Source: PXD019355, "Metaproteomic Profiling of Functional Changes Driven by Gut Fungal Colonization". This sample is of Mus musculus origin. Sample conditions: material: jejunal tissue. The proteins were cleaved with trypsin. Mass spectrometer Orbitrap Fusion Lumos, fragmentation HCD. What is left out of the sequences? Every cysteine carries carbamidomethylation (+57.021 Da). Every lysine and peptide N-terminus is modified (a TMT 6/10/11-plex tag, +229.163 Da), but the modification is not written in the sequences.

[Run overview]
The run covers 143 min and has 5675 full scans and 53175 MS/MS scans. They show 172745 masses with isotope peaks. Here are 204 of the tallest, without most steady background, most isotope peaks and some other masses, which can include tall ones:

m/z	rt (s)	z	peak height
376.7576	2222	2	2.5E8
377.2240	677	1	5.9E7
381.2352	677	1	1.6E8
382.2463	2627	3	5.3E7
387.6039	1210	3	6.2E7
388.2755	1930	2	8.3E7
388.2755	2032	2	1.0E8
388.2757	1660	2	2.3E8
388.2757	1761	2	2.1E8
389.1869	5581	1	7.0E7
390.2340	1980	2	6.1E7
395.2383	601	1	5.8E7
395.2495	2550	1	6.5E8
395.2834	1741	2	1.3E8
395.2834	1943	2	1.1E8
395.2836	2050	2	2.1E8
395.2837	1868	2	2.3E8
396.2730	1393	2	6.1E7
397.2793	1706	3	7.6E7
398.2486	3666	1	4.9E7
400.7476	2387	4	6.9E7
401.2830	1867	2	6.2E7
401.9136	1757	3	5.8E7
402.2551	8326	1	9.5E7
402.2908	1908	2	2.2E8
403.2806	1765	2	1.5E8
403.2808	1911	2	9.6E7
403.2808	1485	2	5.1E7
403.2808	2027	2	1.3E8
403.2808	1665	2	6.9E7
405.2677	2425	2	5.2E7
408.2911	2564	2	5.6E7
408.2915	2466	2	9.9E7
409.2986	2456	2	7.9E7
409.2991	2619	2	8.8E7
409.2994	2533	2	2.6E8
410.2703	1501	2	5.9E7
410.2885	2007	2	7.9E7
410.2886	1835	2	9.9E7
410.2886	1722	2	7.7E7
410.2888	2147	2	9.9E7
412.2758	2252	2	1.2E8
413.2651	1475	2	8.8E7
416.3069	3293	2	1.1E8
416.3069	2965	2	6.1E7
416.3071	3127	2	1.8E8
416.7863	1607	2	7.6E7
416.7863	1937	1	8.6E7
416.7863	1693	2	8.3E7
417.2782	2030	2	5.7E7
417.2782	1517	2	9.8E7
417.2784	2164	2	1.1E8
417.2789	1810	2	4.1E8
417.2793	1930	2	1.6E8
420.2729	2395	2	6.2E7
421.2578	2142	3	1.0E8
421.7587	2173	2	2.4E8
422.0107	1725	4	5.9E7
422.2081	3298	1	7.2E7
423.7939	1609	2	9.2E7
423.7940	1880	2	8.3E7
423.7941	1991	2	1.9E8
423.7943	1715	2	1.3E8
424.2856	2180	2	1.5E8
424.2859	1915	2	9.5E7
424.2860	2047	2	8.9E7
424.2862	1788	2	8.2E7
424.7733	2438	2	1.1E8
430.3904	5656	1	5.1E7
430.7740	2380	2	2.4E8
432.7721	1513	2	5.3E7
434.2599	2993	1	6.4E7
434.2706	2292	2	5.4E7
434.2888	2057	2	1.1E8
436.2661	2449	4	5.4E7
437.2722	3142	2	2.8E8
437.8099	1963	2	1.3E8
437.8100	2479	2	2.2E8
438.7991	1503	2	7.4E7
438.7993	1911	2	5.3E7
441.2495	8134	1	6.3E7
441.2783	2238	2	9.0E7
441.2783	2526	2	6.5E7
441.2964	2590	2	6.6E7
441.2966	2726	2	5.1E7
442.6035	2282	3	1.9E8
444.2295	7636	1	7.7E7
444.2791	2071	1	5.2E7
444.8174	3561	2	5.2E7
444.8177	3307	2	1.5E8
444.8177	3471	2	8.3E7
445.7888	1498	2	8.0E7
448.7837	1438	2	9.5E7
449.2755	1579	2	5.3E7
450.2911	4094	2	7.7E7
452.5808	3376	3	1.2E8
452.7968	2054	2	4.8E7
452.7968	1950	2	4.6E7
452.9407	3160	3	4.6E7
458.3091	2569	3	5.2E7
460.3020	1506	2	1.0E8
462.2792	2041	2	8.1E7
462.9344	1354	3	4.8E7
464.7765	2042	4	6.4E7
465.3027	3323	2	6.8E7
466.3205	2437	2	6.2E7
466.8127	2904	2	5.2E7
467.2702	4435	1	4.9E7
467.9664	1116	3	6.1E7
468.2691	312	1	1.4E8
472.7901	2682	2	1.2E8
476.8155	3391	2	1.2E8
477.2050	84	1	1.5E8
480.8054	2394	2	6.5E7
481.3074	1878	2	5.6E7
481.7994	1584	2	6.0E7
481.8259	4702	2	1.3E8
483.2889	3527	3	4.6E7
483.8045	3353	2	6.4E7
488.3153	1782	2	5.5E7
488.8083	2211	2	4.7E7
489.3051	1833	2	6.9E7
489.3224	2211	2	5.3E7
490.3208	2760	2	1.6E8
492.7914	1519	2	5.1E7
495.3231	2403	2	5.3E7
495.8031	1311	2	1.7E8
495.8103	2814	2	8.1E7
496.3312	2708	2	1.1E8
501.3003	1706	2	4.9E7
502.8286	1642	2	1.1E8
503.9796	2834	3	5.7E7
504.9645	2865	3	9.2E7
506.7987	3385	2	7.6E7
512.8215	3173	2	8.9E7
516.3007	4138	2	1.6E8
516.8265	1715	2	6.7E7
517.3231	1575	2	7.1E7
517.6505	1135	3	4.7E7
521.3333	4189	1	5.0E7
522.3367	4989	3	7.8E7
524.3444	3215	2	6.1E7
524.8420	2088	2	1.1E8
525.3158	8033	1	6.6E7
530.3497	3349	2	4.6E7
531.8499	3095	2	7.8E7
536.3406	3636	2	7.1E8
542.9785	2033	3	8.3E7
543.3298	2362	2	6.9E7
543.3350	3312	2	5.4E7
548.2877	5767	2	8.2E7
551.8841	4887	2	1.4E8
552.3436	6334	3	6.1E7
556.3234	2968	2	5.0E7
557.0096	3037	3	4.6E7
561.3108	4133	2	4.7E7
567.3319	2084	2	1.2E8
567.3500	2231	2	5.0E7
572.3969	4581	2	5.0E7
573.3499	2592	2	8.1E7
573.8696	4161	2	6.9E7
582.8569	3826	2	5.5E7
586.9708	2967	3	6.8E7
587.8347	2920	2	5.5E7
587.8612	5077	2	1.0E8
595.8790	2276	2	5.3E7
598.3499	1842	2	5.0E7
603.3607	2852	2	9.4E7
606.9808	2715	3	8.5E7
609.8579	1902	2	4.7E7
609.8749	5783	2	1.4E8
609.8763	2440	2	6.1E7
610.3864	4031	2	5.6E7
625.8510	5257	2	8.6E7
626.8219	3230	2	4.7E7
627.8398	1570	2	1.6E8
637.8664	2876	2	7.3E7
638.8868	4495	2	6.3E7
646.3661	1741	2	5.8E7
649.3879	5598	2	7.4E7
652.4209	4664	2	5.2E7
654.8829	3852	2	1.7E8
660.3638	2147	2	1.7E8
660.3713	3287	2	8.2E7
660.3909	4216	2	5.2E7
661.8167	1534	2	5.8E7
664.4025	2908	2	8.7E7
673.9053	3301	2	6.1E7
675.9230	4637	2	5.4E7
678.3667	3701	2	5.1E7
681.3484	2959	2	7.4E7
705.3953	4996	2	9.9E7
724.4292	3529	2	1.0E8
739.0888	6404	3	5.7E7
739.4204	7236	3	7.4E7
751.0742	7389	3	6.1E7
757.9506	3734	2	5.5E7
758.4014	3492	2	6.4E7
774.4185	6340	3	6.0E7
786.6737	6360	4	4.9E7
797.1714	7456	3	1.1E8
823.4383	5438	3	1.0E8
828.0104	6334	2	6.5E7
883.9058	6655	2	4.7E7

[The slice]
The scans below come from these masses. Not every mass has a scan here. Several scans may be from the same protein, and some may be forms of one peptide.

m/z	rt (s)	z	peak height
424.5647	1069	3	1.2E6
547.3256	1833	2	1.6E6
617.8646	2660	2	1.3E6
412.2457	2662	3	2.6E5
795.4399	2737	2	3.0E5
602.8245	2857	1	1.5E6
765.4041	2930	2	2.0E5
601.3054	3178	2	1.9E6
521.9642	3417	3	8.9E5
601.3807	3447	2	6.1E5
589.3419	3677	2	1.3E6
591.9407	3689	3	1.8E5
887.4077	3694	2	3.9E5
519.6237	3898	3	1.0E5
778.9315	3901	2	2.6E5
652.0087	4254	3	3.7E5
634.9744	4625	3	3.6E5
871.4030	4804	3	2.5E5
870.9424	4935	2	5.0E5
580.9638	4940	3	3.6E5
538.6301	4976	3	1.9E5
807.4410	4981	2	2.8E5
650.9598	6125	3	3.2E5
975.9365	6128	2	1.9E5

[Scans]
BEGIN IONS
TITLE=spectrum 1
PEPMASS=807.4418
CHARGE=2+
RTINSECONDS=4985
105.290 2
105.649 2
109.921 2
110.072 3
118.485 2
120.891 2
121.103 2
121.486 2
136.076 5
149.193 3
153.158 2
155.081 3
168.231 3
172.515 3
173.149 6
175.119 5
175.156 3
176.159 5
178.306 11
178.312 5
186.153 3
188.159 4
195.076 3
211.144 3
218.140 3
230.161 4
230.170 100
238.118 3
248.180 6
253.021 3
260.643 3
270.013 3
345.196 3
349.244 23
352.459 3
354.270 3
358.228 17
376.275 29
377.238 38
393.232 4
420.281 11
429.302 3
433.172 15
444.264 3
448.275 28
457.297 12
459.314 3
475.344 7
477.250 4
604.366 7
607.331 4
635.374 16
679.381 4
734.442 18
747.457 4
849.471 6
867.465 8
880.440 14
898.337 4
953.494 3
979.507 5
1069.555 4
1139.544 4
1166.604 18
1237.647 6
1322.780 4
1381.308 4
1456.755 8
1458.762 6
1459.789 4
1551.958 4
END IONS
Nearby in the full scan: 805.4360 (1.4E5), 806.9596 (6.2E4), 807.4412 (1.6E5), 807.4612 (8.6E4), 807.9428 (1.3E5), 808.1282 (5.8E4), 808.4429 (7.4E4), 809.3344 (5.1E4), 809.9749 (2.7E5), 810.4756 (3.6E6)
Peak annotations: y1+ (376.275); y2+ (475.344); y3+ (635.374); y4+ (734.442); y5+ (849.471); y7+ (1069.555); y8+ (1166.604); y9+ (1237.647); b1+ (377.238); b2+ (448.275); b6+ (880.440); b7+ (979.507); b8+ (1139.544); a1+ (349.244); a2+ (420.281); int PG (155.081); int PGYD (433.172); imm. Y (136.076); tag ion (230.170)
Candidates, best first:
* FAPGYDVCVK - very strong
Protein: Mucin-2 (Muc2, Q80Z19)

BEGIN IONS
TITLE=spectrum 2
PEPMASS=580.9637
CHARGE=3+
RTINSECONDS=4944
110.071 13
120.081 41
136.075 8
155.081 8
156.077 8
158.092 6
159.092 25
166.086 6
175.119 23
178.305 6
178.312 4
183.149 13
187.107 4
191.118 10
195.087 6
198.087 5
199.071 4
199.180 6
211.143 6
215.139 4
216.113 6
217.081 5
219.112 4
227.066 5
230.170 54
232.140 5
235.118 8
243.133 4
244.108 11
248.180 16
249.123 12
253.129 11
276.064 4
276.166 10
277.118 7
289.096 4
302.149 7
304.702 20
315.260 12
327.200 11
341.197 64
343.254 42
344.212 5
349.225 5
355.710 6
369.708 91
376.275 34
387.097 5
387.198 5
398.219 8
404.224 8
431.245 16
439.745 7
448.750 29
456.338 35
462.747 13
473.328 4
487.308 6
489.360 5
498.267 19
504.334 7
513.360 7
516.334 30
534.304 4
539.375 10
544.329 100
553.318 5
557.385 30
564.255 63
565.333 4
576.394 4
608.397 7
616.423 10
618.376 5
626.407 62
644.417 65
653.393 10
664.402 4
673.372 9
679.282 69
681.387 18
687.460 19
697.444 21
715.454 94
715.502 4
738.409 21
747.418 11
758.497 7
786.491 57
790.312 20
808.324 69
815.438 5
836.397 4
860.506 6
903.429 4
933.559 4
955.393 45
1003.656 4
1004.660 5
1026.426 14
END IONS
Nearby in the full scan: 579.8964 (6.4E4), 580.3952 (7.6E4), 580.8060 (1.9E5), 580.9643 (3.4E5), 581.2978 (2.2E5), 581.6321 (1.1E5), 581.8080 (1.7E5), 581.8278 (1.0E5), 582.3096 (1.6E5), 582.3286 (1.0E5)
Peak annotations: y1+ (175.119); y2+ (276.166); y3+ (404.224); y4+ (564.255); y5+ (679.282); y6+ (808.324); y7+ (955.393); y8+ (1026.426); b1+ (343.254); b2+ (456.338); b3+ (557.385); b4+ (644.417); b5+ (715.454); b6+ (786.491); b7+ (933.559); y1-NH3+ (158.092); y3-NH3+ (387.198); y6-H2O+ (790.312); b3-H2O+ (539.375); b4-H2O+ (626.407); b5-H2O+ (697.444); a1+ (315.260); a4+ (616.423); a5+ (687.460); a6+ (758.497); int AF-CO (191.118); int LT (215.139); int AF (219.112); int FE-CO (249.123); int DC (276.064); int FE (277.118); int CQ (289.096); imm. F (120.081); tag ion (230.170)
Candidates, best first:
* LLTSAAFEDCQTR - very strong
Protein: Mucin-2 (Muc2, Q80Z19)

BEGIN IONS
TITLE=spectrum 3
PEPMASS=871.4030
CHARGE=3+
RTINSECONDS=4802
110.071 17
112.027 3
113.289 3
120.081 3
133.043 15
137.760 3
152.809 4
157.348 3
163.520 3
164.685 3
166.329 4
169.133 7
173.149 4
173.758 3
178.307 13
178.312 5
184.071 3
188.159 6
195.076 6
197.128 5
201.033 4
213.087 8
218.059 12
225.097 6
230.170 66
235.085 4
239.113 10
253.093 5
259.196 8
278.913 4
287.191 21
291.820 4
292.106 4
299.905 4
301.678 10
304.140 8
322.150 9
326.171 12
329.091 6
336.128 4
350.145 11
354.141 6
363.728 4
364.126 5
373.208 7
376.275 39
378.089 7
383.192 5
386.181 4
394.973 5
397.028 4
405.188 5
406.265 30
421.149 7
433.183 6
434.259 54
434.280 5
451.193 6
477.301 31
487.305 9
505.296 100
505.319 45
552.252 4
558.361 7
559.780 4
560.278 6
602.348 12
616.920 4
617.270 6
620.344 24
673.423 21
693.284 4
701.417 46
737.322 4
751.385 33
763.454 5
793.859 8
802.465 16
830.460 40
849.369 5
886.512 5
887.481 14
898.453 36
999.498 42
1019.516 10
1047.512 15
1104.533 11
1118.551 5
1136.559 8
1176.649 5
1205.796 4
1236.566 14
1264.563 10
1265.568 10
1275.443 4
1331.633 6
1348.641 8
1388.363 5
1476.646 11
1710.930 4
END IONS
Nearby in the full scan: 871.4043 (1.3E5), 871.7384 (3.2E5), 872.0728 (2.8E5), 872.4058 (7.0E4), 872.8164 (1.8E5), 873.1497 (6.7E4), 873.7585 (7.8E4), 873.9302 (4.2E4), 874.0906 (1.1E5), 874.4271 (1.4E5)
Peak annotations: y1+ (376.275); y2+ (505.319); y3+ (620.344); y4+ (751.385); y5+ (898.453); y6+ (999.498); y7+ (1136.559); y9+ (1348.641); b1+ (287.191); b2+ (434.259); b3+ (505.296); b4+ (602.348); b5+ (701.417); b6+ (830.460); b7+ (887.481); b8+ (1047.512); b9+ (1104.533); b10+ (1264.563); b12+ (1476.646); y2-H2O+ (487.305); y7-H2O+ (1118.551); y7-H2O++ (559.780); a1+ (259.196); a2+ (406.265); a3+ (477.301); a5+ (673.423); a6+ (802.465); a8+ (1019.516); a10+ (1236.566); int PV-CO (169.133); int PV (197.128); int PD (213.087); int GC (218.059); int DH-CO (225.097); int HT (239.113); int DH (253.093); int PVE (326.171); int DHT-H2O (336.128); int PDH (350.145); int DHT (354.141); int CGC (378.089); int PVEG (383.192); int HTF (386.181); int PDHT (451.193); imm. H (110.071); imm. F (120.081); imm. C(cam) (133.043); tag ion (230.170); b10+ isotope (1265.568)
Candidates, best first:
* GFAPVEGCGCPDHTFMDEK - very strong
Protein: Mucin-2 (Muc2, Q80Z19)

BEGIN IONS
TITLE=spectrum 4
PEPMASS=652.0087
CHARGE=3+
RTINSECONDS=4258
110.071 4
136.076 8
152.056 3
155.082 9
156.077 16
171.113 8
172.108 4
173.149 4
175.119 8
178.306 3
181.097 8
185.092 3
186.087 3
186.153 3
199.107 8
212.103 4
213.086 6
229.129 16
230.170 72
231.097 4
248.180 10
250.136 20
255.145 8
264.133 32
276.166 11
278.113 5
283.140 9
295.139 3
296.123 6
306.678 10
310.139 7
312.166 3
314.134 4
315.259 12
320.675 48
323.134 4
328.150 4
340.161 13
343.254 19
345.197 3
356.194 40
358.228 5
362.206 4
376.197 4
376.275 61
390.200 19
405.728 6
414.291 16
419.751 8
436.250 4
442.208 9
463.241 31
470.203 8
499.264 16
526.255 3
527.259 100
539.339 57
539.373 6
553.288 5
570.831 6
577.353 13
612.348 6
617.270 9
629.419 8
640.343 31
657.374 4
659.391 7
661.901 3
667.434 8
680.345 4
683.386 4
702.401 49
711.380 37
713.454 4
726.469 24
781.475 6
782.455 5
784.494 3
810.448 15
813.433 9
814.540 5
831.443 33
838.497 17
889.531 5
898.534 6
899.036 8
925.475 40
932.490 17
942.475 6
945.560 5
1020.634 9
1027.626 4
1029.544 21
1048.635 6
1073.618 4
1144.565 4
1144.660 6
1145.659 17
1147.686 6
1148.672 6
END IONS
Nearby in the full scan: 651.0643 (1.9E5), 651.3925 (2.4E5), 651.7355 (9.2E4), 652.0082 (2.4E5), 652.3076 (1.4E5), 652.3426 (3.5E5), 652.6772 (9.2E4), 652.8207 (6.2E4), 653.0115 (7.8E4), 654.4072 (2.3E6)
Peak annotations: y1+ (376.275); y2+ (539.339); y3+ (702.401); y4+ (831.443); y5+ (932.490); y6+ (1029.544); y7+ (1144.565); b1+ (390.200); b2+ (527.259); b2++ (264.133); b3+ (640.343); b3++ (320.675); b4+ (711.380); b4++ (356.194); b5+ (810.448); b5++ (405.728); b6+ (925.475); b6++ (463.241); y4-H2O+ (813.433); b8-H2O++ (553.288); a1+ (362.206); a2+ (499.264); a3+ (612.348); a4+ (683.386); a5+ (782.455); int AV (171.113); int PT-H2O (181.097); int DP-CO (185.092); int PT (199.107); int DP (213.086); int TE (231.097); int DPT-H2O (296.123); int PTE-H2O (310.139); int DPT (314.134); int PTE (328.150); imm. H (110.071); imm. Y (136.076); tag ion (230.170)
Candidates, best first:
* CHLAVDPTEYYK - very strong
Protein: Mucin-2 (Muc2, Q80Z19)

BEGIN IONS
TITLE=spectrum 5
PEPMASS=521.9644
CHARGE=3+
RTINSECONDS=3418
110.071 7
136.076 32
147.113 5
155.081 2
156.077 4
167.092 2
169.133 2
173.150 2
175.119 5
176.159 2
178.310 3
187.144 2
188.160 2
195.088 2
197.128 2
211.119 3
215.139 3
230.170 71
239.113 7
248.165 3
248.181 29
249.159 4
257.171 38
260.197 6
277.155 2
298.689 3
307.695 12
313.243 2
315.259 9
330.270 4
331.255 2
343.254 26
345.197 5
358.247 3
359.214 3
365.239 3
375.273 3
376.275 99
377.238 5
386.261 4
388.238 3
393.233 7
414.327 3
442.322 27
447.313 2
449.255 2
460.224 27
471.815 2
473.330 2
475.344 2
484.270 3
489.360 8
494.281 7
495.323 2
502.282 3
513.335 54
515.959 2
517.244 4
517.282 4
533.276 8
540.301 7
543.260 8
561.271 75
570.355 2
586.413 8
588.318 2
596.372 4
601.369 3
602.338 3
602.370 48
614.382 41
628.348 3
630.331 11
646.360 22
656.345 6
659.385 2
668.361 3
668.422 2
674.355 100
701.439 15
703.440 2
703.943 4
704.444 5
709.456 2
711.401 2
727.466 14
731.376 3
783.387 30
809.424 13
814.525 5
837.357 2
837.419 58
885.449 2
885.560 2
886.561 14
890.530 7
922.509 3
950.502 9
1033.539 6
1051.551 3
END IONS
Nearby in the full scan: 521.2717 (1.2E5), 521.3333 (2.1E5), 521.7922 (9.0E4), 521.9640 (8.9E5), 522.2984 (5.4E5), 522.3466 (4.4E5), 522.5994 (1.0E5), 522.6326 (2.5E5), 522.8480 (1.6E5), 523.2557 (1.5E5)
Peak annotations: y1+ (376.275); y2+ (513.335); y2++ (257.171); y3+ (614.382); y3++ (307.695); y4+ (727.466); y5+ (890.530); b1+ (345.197); b2+ (460.224); b3+ (561.271); b4+ (674.355); b5+ (837.419); b6+ (950.502); b7+ (1051.551); y2-H2O+ (495.323); y3-H2O+ (596.372); y3-H2O++ (298.689); y4-H2O+ (709.456); b3-H2O+ (543.260); b4-H2O+ (656.345); b7-H2O+ (1033.539); a3+ (533.276); a4+ (646.360); a5+ (809.424); a6+ (922.509); precursor-H2O+++ (515.959); int TI-CO (187.144); int TI-H2O (197.128); int TH-CO (211.119); int TI (215.139); int TH (239.113); int IY-CO (249.159); int IY (277.155); imm. H (110.071); imm. Y (136.076); tag ion (230.170)
Candidates, best first:
* DDTIYLTHK - very strong
Protein: Mucin-2 (Muc2, Q80Z19)

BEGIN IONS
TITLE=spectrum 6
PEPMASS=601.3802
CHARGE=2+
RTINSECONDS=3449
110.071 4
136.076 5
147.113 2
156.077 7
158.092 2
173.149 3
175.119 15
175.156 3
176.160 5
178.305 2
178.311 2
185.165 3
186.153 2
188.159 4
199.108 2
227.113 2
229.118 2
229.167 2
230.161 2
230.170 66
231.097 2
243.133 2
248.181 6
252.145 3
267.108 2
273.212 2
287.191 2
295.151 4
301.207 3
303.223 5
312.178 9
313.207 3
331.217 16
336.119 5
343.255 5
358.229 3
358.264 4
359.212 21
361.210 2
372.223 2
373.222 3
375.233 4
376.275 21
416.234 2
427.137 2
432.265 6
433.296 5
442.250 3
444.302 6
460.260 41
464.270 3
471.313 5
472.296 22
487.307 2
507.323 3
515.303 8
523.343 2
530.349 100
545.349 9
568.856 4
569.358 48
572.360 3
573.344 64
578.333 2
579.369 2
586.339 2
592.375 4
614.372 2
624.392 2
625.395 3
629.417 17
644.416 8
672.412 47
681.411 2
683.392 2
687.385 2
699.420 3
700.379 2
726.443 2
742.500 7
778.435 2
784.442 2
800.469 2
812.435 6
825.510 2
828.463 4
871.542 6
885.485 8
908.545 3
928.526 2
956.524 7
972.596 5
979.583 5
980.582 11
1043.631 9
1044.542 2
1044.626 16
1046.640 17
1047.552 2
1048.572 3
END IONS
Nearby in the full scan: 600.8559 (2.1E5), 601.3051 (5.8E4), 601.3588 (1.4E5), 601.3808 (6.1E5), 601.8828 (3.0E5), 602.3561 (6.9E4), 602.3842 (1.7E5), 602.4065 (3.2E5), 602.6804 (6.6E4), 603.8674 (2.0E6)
Peak annotations: y1+ (376.275); y2+ (433.296); y3+ (530.349); y4+ (629.417); y5+ (742.500); y6+ (871.542); b1+ (331.217); b2+ (460.260); b3+ (573.344); b4+ (672.412); y1-H2O+ (358.264); b2-H2O+ (442.250); a1+ (303.223); a2+ (432.265); a3+ (545.349); a4+ (644.416); precursor-H2O++ (592.375); int EI (243.133); tag ion (230.170)
Candidates, best first:
* TEIVPGK - very strong
Protein: Mucin-2 (Muc2, Q80Z19)

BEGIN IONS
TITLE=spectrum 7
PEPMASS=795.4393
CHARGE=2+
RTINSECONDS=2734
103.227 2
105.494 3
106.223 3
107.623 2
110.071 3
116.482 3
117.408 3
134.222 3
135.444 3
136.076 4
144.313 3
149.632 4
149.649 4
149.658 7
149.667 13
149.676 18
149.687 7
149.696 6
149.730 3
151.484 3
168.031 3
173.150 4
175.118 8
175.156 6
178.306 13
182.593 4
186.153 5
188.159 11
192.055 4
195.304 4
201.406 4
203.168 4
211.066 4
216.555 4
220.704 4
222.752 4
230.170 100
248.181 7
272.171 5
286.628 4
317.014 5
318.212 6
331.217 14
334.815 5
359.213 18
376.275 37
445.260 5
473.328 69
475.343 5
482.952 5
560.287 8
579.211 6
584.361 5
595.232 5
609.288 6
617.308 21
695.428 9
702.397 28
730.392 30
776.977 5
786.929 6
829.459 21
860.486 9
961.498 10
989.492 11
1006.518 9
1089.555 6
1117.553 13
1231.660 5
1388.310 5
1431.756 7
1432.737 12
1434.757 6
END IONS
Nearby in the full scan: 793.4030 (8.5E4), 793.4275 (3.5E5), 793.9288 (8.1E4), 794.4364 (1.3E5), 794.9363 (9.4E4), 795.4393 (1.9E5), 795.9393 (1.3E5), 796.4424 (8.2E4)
Peak annotations: y1+ (376.275); y2+ (473.328); y5+ (860.486); y10+ (1231.660); b1+ (359.213); b4+ (560.287); b5+ (617.308); b6+ (730.392); b7+ (829.459); b8+ (989.492); b9+ (1117.553); y3-NH3+ (584.361); a1+ (331.217); a3+ (445.260); a6+ (702.397); a8+ (961.498); a9+ (1089.555); precursor-NH3++ (786.929); tag ion (230.170)
Candidates, best first:
* EGGSGIVCQPK - very strong
Protein: Mucin-2 (Muc2, Q80Z19)

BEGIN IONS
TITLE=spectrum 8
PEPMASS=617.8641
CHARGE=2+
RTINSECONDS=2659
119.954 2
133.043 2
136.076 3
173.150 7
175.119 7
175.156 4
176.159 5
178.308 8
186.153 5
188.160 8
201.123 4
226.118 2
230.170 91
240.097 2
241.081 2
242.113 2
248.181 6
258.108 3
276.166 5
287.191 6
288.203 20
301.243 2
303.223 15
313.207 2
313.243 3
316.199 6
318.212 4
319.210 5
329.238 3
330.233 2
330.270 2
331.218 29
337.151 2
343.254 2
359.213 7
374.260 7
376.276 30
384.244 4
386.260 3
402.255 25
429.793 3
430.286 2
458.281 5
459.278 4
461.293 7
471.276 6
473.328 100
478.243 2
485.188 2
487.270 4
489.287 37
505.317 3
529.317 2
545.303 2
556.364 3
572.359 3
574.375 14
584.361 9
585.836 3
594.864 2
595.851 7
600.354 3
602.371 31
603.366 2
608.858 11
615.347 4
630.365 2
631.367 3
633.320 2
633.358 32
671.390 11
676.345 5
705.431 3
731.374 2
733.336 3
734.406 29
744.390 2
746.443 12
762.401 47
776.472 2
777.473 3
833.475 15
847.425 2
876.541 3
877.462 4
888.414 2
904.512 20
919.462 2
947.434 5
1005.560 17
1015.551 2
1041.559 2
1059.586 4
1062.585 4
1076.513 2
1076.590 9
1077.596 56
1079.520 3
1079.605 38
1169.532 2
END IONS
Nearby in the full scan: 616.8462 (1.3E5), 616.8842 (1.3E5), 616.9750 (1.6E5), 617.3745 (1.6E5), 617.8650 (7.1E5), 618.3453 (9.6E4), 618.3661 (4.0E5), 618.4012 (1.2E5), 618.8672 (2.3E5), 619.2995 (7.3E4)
Peak annotations: y1+ (376.276); y2+ (473.328); y3+ (633.358); y4+ (746.443); y5+ (833.475); y6+ (904.512); b1+ (331.218); b2+ (402.255); b3+ (489.287); b4+ (602.371); b5+ (762.401); y3-H2O+ (615.347); b2-H2O+ (384.244); b3-H2O+ (471.276); b4-H2O+ (584.361); b5-H2O+ (744.390); a1+ (303.223); a2+ (374.260); a3+ (461.293); a4+ (574.375); a5+ (734.406); precursor-H2O++ (608.858); int SL (201.123); imm. C(cam) (133.043); tag ion (230.170)
Candidates, best first:
* TASLCPK - very strong
Protein: Mucin-2 (Muc2, Q80Z19)

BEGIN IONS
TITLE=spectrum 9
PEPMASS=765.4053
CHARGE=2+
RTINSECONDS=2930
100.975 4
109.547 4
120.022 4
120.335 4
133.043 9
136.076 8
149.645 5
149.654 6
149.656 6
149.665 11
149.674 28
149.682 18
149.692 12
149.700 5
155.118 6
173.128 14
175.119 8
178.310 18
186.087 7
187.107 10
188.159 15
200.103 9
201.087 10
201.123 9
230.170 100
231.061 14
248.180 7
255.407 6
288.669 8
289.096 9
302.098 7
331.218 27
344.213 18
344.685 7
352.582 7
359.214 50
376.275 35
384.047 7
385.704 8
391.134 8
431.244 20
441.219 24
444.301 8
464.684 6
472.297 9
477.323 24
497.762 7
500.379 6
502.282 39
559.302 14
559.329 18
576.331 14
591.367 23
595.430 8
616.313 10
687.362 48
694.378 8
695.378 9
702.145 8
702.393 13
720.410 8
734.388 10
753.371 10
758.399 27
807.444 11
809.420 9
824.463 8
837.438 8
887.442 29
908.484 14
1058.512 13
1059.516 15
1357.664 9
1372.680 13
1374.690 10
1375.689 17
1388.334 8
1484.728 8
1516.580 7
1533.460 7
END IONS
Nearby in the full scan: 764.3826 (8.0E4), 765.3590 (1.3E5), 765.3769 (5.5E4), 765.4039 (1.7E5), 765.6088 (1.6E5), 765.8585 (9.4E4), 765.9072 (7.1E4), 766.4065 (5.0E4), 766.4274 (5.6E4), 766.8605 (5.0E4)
Peak annotations: y1+ (376.275); y2+ (477.323); y4+ (694.378); y7+ (1058.512); b1+ (359.214); b2+ (472.297); b3+ (559.329); a1+ (331.218); a2+ (444.301); imm. C(cam) (133.043); imm. Y (136.076); tag ion (230.170); y7+ isotope (1059.516)
Candidates, best first:
* EISYNGCTK - very strong
Protein: Mucin-2 (Muc2, Q80Z19)

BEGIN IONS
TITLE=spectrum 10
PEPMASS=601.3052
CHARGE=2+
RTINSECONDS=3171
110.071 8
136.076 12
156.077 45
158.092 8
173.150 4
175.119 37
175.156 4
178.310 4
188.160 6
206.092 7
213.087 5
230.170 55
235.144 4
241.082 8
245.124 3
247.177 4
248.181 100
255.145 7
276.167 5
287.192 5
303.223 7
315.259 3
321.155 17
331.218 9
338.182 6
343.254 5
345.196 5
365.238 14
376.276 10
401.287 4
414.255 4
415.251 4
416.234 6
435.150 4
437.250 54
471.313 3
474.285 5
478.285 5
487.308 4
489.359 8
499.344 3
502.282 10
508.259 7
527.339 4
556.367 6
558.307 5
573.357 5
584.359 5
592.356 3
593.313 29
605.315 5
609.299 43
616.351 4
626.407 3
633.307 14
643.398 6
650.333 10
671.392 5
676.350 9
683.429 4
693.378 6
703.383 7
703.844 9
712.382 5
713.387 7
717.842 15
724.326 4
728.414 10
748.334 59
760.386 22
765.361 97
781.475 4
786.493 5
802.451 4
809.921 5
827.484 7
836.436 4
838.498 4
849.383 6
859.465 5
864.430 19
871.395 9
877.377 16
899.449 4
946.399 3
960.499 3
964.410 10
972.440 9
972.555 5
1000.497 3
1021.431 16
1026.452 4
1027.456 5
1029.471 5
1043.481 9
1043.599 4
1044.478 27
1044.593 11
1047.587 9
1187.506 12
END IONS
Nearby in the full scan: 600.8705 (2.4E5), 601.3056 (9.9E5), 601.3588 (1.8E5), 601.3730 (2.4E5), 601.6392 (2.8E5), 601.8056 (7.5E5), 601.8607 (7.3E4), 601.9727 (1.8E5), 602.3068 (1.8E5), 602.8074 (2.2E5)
Peak annotations: y1+ (175.119); y2+ (338.182); y3+ (437.250); y5+ (609.299); y6+ (724.326); y7+ (871.395); b1+ (331.218); b2+ (478.285); b3+ (593.313); b4+ (650.333); b5+ (765.361); b6+ (864.430); y1-NH3+ (158.092); y2-NH3+ (321.155); a1+ (303.223); a6+ (836.436); int FDGD (435.150); imm. Y (136.076); tag ion (230.170)
Candidates, best first:
* TFDGDVYR - very strong
Protein: Mucin-2 (Muc2, Q80Z19)

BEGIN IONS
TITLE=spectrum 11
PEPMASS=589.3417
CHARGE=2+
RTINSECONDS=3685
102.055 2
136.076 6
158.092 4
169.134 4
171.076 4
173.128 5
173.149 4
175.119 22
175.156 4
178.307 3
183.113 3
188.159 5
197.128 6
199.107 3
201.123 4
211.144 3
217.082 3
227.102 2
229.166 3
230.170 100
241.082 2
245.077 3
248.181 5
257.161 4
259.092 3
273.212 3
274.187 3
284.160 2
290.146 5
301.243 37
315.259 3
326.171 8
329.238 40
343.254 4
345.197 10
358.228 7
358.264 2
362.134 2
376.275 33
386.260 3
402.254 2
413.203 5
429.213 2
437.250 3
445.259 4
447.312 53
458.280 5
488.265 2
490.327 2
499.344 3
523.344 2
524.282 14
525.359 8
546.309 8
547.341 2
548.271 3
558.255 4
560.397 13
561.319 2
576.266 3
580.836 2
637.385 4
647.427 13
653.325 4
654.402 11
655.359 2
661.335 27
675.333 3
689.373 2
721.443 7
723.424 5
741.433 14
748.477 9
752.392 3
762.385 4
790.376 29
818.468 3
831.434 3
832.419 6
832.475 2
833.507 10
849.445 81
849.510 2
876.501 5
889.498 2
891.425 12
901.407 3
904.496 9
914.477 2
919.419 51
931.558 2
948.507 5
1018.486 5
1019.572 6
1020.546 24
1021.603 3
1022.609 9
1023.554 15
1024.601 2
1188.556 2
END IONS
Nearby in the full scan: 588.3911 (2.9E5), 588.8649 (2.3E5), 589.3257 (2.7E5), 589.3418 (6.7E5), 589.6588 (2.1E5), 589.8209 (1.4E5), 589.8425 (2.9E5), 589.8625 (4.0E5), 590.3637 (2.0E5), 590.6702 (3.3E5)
Peak annotations: y1+ (175.119); y2+ (274.187); y3+ (437.250); y4+ (524.282); y5+ (653.325); y6+ (752.392); y7+ (849.445); b1+ (329.238); b3+ (525.359); b4+ (654.402); b5+ (741.433); b6+ (904.496); y1-NH3+ (158.092); y2-NH3+ (257.161); y7-H2O+ (831.434); y7-NH3+ (832.419); b5-H2O+ (723.424); a1+ (301.243); a6+ (876.501); int PVE (326.171); int PVES (413.203); int PVESY (576.266); int PVESYV (675.333); imm. E (102.055); imm. Y (136.076); tag ion (230.170)
Candidates, best first:
* VPVESYVR - very strong
Protein: Mucin-2 (Muc2, Q80Z19)

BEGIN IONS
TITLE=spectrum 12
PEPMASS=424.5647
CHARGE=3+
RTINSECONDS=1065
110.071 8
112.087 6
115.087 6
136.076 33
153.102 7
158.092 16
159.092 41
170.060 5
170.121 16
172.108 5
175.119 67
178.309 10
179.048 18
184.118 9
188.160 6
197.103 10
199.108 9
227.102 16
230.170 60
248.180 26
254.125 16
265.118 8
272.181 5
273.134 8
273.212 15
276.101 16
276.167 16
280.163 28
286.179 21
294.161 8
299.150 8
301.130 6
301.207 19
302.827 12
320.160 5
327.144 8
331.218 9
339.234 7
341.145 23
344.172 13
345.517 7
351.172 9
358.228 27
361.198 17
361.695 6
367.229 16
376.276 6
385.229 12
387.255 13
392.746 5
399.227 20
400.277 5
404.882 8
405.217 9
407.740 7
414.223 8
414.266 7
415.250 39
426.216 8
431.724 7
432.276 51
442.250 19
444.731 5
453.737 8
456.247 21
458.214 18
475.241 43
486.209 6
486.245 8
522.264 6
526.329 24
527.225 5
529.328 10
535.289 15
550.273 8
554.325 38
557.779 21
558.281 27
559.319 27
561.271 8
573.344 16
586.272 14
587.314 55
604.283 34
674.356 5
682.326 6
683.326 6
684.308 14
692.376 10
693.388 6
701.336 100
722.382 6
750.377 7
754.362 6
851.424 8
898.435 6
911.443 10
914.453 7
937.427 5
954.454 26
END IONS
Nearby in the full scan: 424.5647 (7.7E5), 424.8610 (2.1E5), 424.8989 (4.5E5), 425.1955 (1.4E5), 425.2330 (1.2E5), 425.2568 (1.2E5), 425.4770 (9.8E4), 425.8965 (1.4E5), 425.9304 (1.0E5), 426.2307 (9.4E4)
Peak annotations: y1+ (175.119); y2+ (361.198); y3+ (475.241); y4+ (604.283); y5+ (701.336); y5++ (351.172); y7+ (914.453); y8++ (486.245); b1+ (301.207); b2+ (358.228); b3+ (415.250); b4++ (286.179); b6++ (399.227); b7++ (456.247); y1-NH3+ (158.092); y2-NH3+ (344.172); y3-NH3+ (458.214); y4-H2O+ (586.272); y5-H2O+ (683.326); y5-NH3+ (684.308); y8-NH3+ (954.454); b4-NH3+ (554.325); a1+ (273.212); a3+ (387.255); int PE-CO (199.108); int PE (227.102); int NW-CO (273.134); int NW (301.130); int PEN (341.145); int PENW (527.225); imm. R-NH3 (112.087); imm. W (159.092); tag ion (230.170)
Candidates, best first:
* AGGRPENWR - very strong
Protein: Mucin-2 (Muc2, Q80Z19)

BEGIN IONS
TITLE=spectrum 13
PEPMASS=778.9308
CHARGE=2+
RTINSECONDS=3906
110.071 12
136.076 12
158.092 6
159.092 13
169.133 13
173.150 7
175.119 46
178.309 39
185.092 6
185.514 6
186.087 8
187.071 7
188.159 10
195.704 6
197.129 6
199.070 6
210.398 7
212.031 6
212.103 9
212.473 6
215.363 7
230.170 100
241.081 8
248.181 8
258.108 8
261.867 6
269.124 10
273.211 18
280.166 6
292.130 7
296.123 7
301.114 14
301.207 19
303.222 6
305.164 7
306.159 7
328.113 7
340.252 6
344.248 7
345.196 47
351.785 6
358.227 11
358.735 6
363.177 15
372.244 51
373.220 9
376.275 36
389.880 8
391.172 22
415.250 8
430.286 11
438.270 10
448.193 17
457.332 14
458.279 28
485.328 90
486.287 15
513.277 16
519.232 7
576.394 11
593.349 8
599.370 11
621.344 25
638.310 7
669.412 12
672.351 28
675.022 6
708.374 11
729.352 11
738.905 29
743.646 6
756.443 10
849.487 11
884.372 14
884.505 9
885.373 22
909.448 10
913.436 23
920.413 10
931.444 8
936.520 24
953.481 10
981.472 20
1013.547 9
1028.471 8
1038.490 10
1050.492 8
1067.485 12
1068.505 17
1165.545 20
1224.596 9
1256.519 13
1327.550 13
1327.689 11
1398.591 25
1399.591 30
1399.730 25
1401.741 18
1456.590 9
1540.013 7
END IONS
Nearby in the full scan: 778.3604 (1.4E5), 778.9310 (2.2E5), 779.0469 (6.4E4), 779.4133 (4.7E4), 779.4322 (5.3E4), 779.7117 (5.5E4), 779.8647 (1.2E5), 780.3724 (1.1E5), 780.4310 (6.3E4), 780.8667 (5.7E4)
Peak annotations: y1+ (376.275); y3+ (576.394); y6+ (849.487); y7+ (936.520); b1+ (345.196); b2+ (458.279); b3+ (621.344); b4+ (708.374); b7+ (981.472); b8+ (1068.505); y5-NH3++ (373.220); b8-H2O+ (1050.492); a2+ (430.286); a3+ (593.349); a7+ (953.481); imm. Y (136.076); tag ion (230.170)
Candidates, best first:
* DLYSSGESIK - very strong
Protein: Mucin-2 (Muc2, Q80Z19)

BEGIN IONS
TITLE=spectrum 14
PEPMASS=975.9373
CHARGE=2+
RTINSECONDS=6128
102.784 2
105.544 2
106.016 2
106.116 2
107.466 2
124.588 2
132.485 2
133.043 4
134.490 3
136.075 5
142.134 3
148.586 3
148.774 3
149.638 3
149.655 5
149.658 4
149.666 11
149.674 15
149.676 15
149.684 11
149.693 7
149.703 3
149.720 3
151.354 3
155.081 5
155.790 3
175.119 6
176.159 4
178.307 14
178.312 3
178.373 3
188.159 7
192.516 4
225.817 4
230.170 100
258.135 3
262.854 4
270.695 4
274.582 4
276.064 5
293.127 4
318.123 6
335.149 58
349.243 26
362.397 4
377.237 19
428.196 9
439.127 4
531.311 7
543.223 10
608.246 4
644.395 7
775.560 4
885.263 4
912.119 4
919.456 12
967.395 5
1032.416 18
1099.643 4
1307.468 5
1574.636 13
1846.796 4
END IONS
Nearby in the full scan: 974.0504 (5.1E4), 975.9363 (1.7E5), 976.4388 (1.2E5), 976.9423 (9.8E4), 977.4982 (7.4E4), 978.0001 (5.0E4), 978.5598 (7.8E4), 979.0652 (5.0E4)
Peak annotations: y1+ (175.119); y2+ (335.149); y5+ (608.246); y8+ (1032.416); y10+ (1307.468); y13+ (1574.636); b1+ (377.237); b3+ (531.311); b4+ (644.395); b6+ (919.456); y2-NH3+ (318.123); a1+ (349.243); int PGLC (428.196); int CDY (439.127); int PGLCD (543.223); imm. C(cam) (133.043); imm. Y (136.075); tag ion (230.170)
Candidates, best first:
* FPGLCDYNFASDCR - very strong
Protein: Mucin-2 (Muc2, Q80Z19)

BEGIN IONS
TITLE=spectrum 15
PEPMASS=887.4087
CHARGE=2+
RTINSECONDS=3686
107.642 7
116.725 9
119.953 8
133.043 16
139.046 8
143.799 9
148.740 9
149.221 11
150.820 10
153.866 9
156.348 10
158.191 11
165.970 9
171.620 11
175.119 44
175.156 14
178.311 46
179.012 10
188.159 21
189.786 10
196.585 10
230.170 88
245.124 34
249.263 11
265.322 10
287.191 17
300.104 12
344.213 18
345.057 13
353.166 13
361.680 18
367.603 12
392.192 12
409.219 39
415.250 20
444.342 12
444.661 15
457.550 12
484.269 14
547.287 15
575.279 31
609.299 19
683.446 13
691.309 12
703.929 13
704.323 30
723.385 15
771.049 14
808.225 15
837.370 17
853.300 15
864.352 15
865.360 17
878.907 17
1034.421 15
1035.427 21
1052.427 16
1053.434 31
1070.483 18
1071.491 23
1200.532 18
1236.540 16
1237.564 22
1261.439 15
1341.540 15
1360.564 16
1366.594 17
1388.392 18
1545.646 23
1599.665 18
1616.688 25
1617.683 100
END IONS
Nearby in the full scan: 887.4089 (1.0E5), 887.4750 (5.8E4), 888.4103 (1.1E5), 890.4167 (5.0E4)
Peak annotations: y1+ (175.119); y3+ (409.219); y5+ (609.299); y9+ (1070.483); b1+ (287.191); b2+ (344.213); b3+ (415.250); b4+ (575.279); b5+ (704.323); b6+ (864.352); b8+ (1052.427); b10+ (1236.540); y2-NH3+ (245.124); y3-NH3+ (392.192); y11-H2O+ (1341.540); b8-H2O+ (1034.421); a4+ (547.287); imm. C(cam) (133.043); tag ion (230.170); b6+ isotope (865.360); y9+ isotope (1071.491)
Candidates, best first:
* GGACECSTLAEFSR - very strong
Protein: Mucin-2 (Muc2, Q80Z19)

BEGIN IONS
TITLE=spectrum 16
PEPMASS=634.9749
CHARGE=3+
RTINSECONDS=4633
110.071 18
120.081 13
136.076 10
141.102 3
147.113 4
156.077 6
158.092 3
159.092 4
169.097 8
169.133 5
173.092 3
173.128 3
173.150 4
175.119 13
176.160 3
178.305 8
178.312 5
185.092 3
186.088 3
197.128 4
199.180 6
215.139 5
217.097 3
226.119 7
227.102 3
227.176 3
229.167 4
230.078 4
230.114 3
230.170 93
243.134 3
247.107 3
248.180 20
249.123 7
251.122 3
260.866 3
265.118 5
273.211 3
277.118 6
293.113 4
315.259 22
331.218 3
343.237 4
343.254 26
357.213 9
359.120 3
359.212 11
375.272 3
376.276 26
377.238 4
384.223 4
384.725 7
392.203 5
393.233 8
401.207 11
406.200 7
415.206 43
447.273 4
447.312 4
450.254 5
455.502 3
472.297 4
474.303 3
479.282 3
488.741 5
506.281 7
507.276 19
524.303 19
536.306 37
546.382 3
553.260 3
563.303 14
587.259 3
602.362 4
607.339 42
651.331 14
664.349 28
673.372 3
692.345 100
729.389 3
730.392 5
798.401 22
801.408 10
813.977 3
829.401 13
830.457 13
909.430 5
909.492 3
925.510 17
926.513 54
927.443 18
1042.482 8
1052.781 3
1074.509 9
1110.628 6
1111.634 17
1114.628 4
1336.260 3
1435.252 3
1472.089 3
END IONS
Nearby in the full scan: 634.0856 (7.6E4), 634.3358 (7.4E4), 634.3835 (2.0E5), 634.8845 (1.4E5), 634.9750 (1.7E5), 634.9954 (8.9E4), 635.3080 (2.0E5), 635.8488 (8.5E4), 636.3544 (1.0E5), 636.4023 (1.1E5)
Peak annotations: y1+ (376.276); y2+ (536.306); y3+ (651.331); y4+ (798.401); y5+ (927.443); y6+ (1074.509); b1+ (359.212); b2+ (506.281); b3+ (563.303); b4+ (692.345); b5+ (829.401); b5++ (415.206); b6++ (488.741); b7++ (553.260); y5-H2O+ (909.430); b5-H2O++ (406.200); a1+ (331.218); a4+ (664.349); a5+ (801.408); imm. H (110.071); imm. F (120.081); tag ion (230.170)
Candidates, best first:
* EFGEHFEFDCK - very strong
Protein: Mucin-2 (Muc2, Q80Z19)

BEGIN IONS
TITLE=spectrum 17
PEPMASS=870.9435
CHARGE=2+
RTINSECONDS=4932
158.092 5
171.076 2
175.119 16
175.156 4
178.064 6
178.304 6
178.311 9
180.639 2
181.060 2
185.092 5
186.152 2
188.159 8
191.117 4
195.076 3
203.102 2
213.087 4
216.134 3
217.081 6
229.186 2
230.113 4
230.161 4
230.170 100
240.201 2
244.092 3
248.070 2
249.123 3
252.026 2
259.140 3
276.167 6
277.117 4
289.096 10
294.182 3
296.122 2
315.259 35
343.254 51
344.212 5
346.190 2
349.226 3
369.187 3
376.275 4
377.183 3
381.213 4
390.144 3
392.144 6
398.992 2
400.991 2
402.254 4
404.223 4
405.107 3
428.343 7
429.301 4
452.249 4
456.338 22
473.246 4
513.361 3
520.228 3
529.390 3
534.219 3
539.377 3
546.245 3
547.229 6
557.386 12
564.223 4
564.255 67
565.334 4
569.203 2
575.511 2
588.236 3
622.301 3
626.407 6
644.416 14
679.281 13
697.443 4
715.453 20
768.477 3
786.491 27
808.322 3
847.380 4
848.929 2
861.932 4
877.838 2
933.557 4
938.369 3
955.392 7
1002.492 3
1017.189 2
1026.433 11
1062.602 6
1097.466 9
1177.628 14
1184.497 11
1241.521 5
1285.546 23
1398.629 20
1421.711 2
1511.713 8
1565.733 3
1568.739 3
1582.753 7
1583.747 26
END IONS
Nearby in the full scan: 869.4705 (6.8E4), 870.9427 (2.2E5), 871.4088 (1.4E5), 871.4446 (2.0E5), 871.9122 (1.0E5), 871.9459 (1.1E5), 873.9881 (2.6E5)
The same neutral mass as scan 2, in a different charge state and at about the same time. Shared peaks include that scan's y1+, y2+, y3+, y4+, y5+, y6+, y7+ and y8+.
Peak annotations: y1+ (175.119); y2+ (276.167); y3+ (404.223); y4+ (564.255); y5+ (679.281); y6+ (808.322); y7+ (955.392); y8+ (1026.433); y9+ (1097.466); y10+ (1184.497); y11+ (1285.546); y12+ (1398.629); b1+ (343.254); b2+ (456.338); b3+ (557.386); b4+ (644.416); b5+ (715.453); b6+ (786.491); b7+ (933.557); b8+ (1062.602); b9+ (1177.628); y1-NH3+ (158.092); y2-NH3+ (259.140); y4-H2O+ (546.245); y4-NH3+ (547.229); y7-NH3+ (938.369); b3-H2O+ (539.377); b4-H2O+ (626.407); b5-H2O+ (697.443); b6-H2O+ (768.477); a1+ (315.259); a2+ (428.343); a3+ (529.390); precursor-H2O++ (861.932); int QT (230.113); int FE-CO (249.123); int FE (277.117); int CQ (289.096); int SAAF (377.183); int CQT (390.144); int FED (392.144); int EDC (405.107); tag ion (230.170)
Candidates, best first:
* LLTSAAFEDCQTR - very strong
Protein: Mucin-2 (Muc2, Q80Z19)

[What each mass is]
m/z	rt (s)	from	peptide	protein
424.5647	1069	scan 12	AGGRPENWR	Muc2
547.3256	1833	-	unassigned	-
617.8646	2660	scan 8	TASLCPK	Muc2
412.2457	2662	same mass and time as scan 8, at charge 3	TASLCPK	Muc2
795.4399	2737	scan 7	EGGSGIVCQPK	Muc2
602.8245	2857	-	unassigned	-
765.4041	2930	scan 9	EISYNGCTK	Muc2
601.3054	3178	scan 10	TFDGDVYR	Muc2
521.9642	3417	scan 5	DDTIYLTHK	Muc2
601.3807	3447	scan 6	TEIVPGK	Muc2
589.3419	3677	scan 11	VPVESYVR	Muc2
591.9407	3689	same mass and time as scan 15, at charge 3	GGACECSTLAEFSR	Muc2
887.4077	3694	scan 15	GGACECSTLAEFSR	Muc2
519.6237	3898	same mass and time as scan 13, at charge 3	DLYSSGESIK	Muc2
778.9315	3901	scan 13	DLYSSGESIK	Muc2
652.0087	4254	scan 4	CHLAVDPTEYYK	Muc2
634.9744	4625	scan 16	EFGEHFEFDCK	Muc2
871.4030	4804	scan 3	GFAPVEGCGCPDHTFMDEK	Muc2
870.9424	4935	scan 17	LLTSAAFEDCQTR	Muc2
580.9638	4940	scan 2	LLTSAAFEDCQTR	Muc2
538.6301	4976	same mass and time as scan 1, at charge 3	FAPGYDVCVK	Muc2
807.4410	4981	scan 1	FAPGYDVCVK	Muc2
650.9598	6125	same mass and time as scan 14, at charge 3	FPGLCDYNFASDCR	Muc2
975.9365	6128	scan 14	FPGLCDYNFASDCR	Muc2

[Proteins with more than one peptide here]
- Scans 1, 2, 3, 4, 5, 6, 7, 8, 9, 10, 11, 12, 13, 14, 15, 16 and 17: 16 peptides of Mucin-2 (Muc2, Q80Z19). These scans cover residues 44-65, 97-105, 226-246, 258-271, 276-291, 599-610, 689-707, 825-834, 4200-4209, 4222-4232, 4238-4248, 4303-4309 and 4479-4487 of its 4576 residues.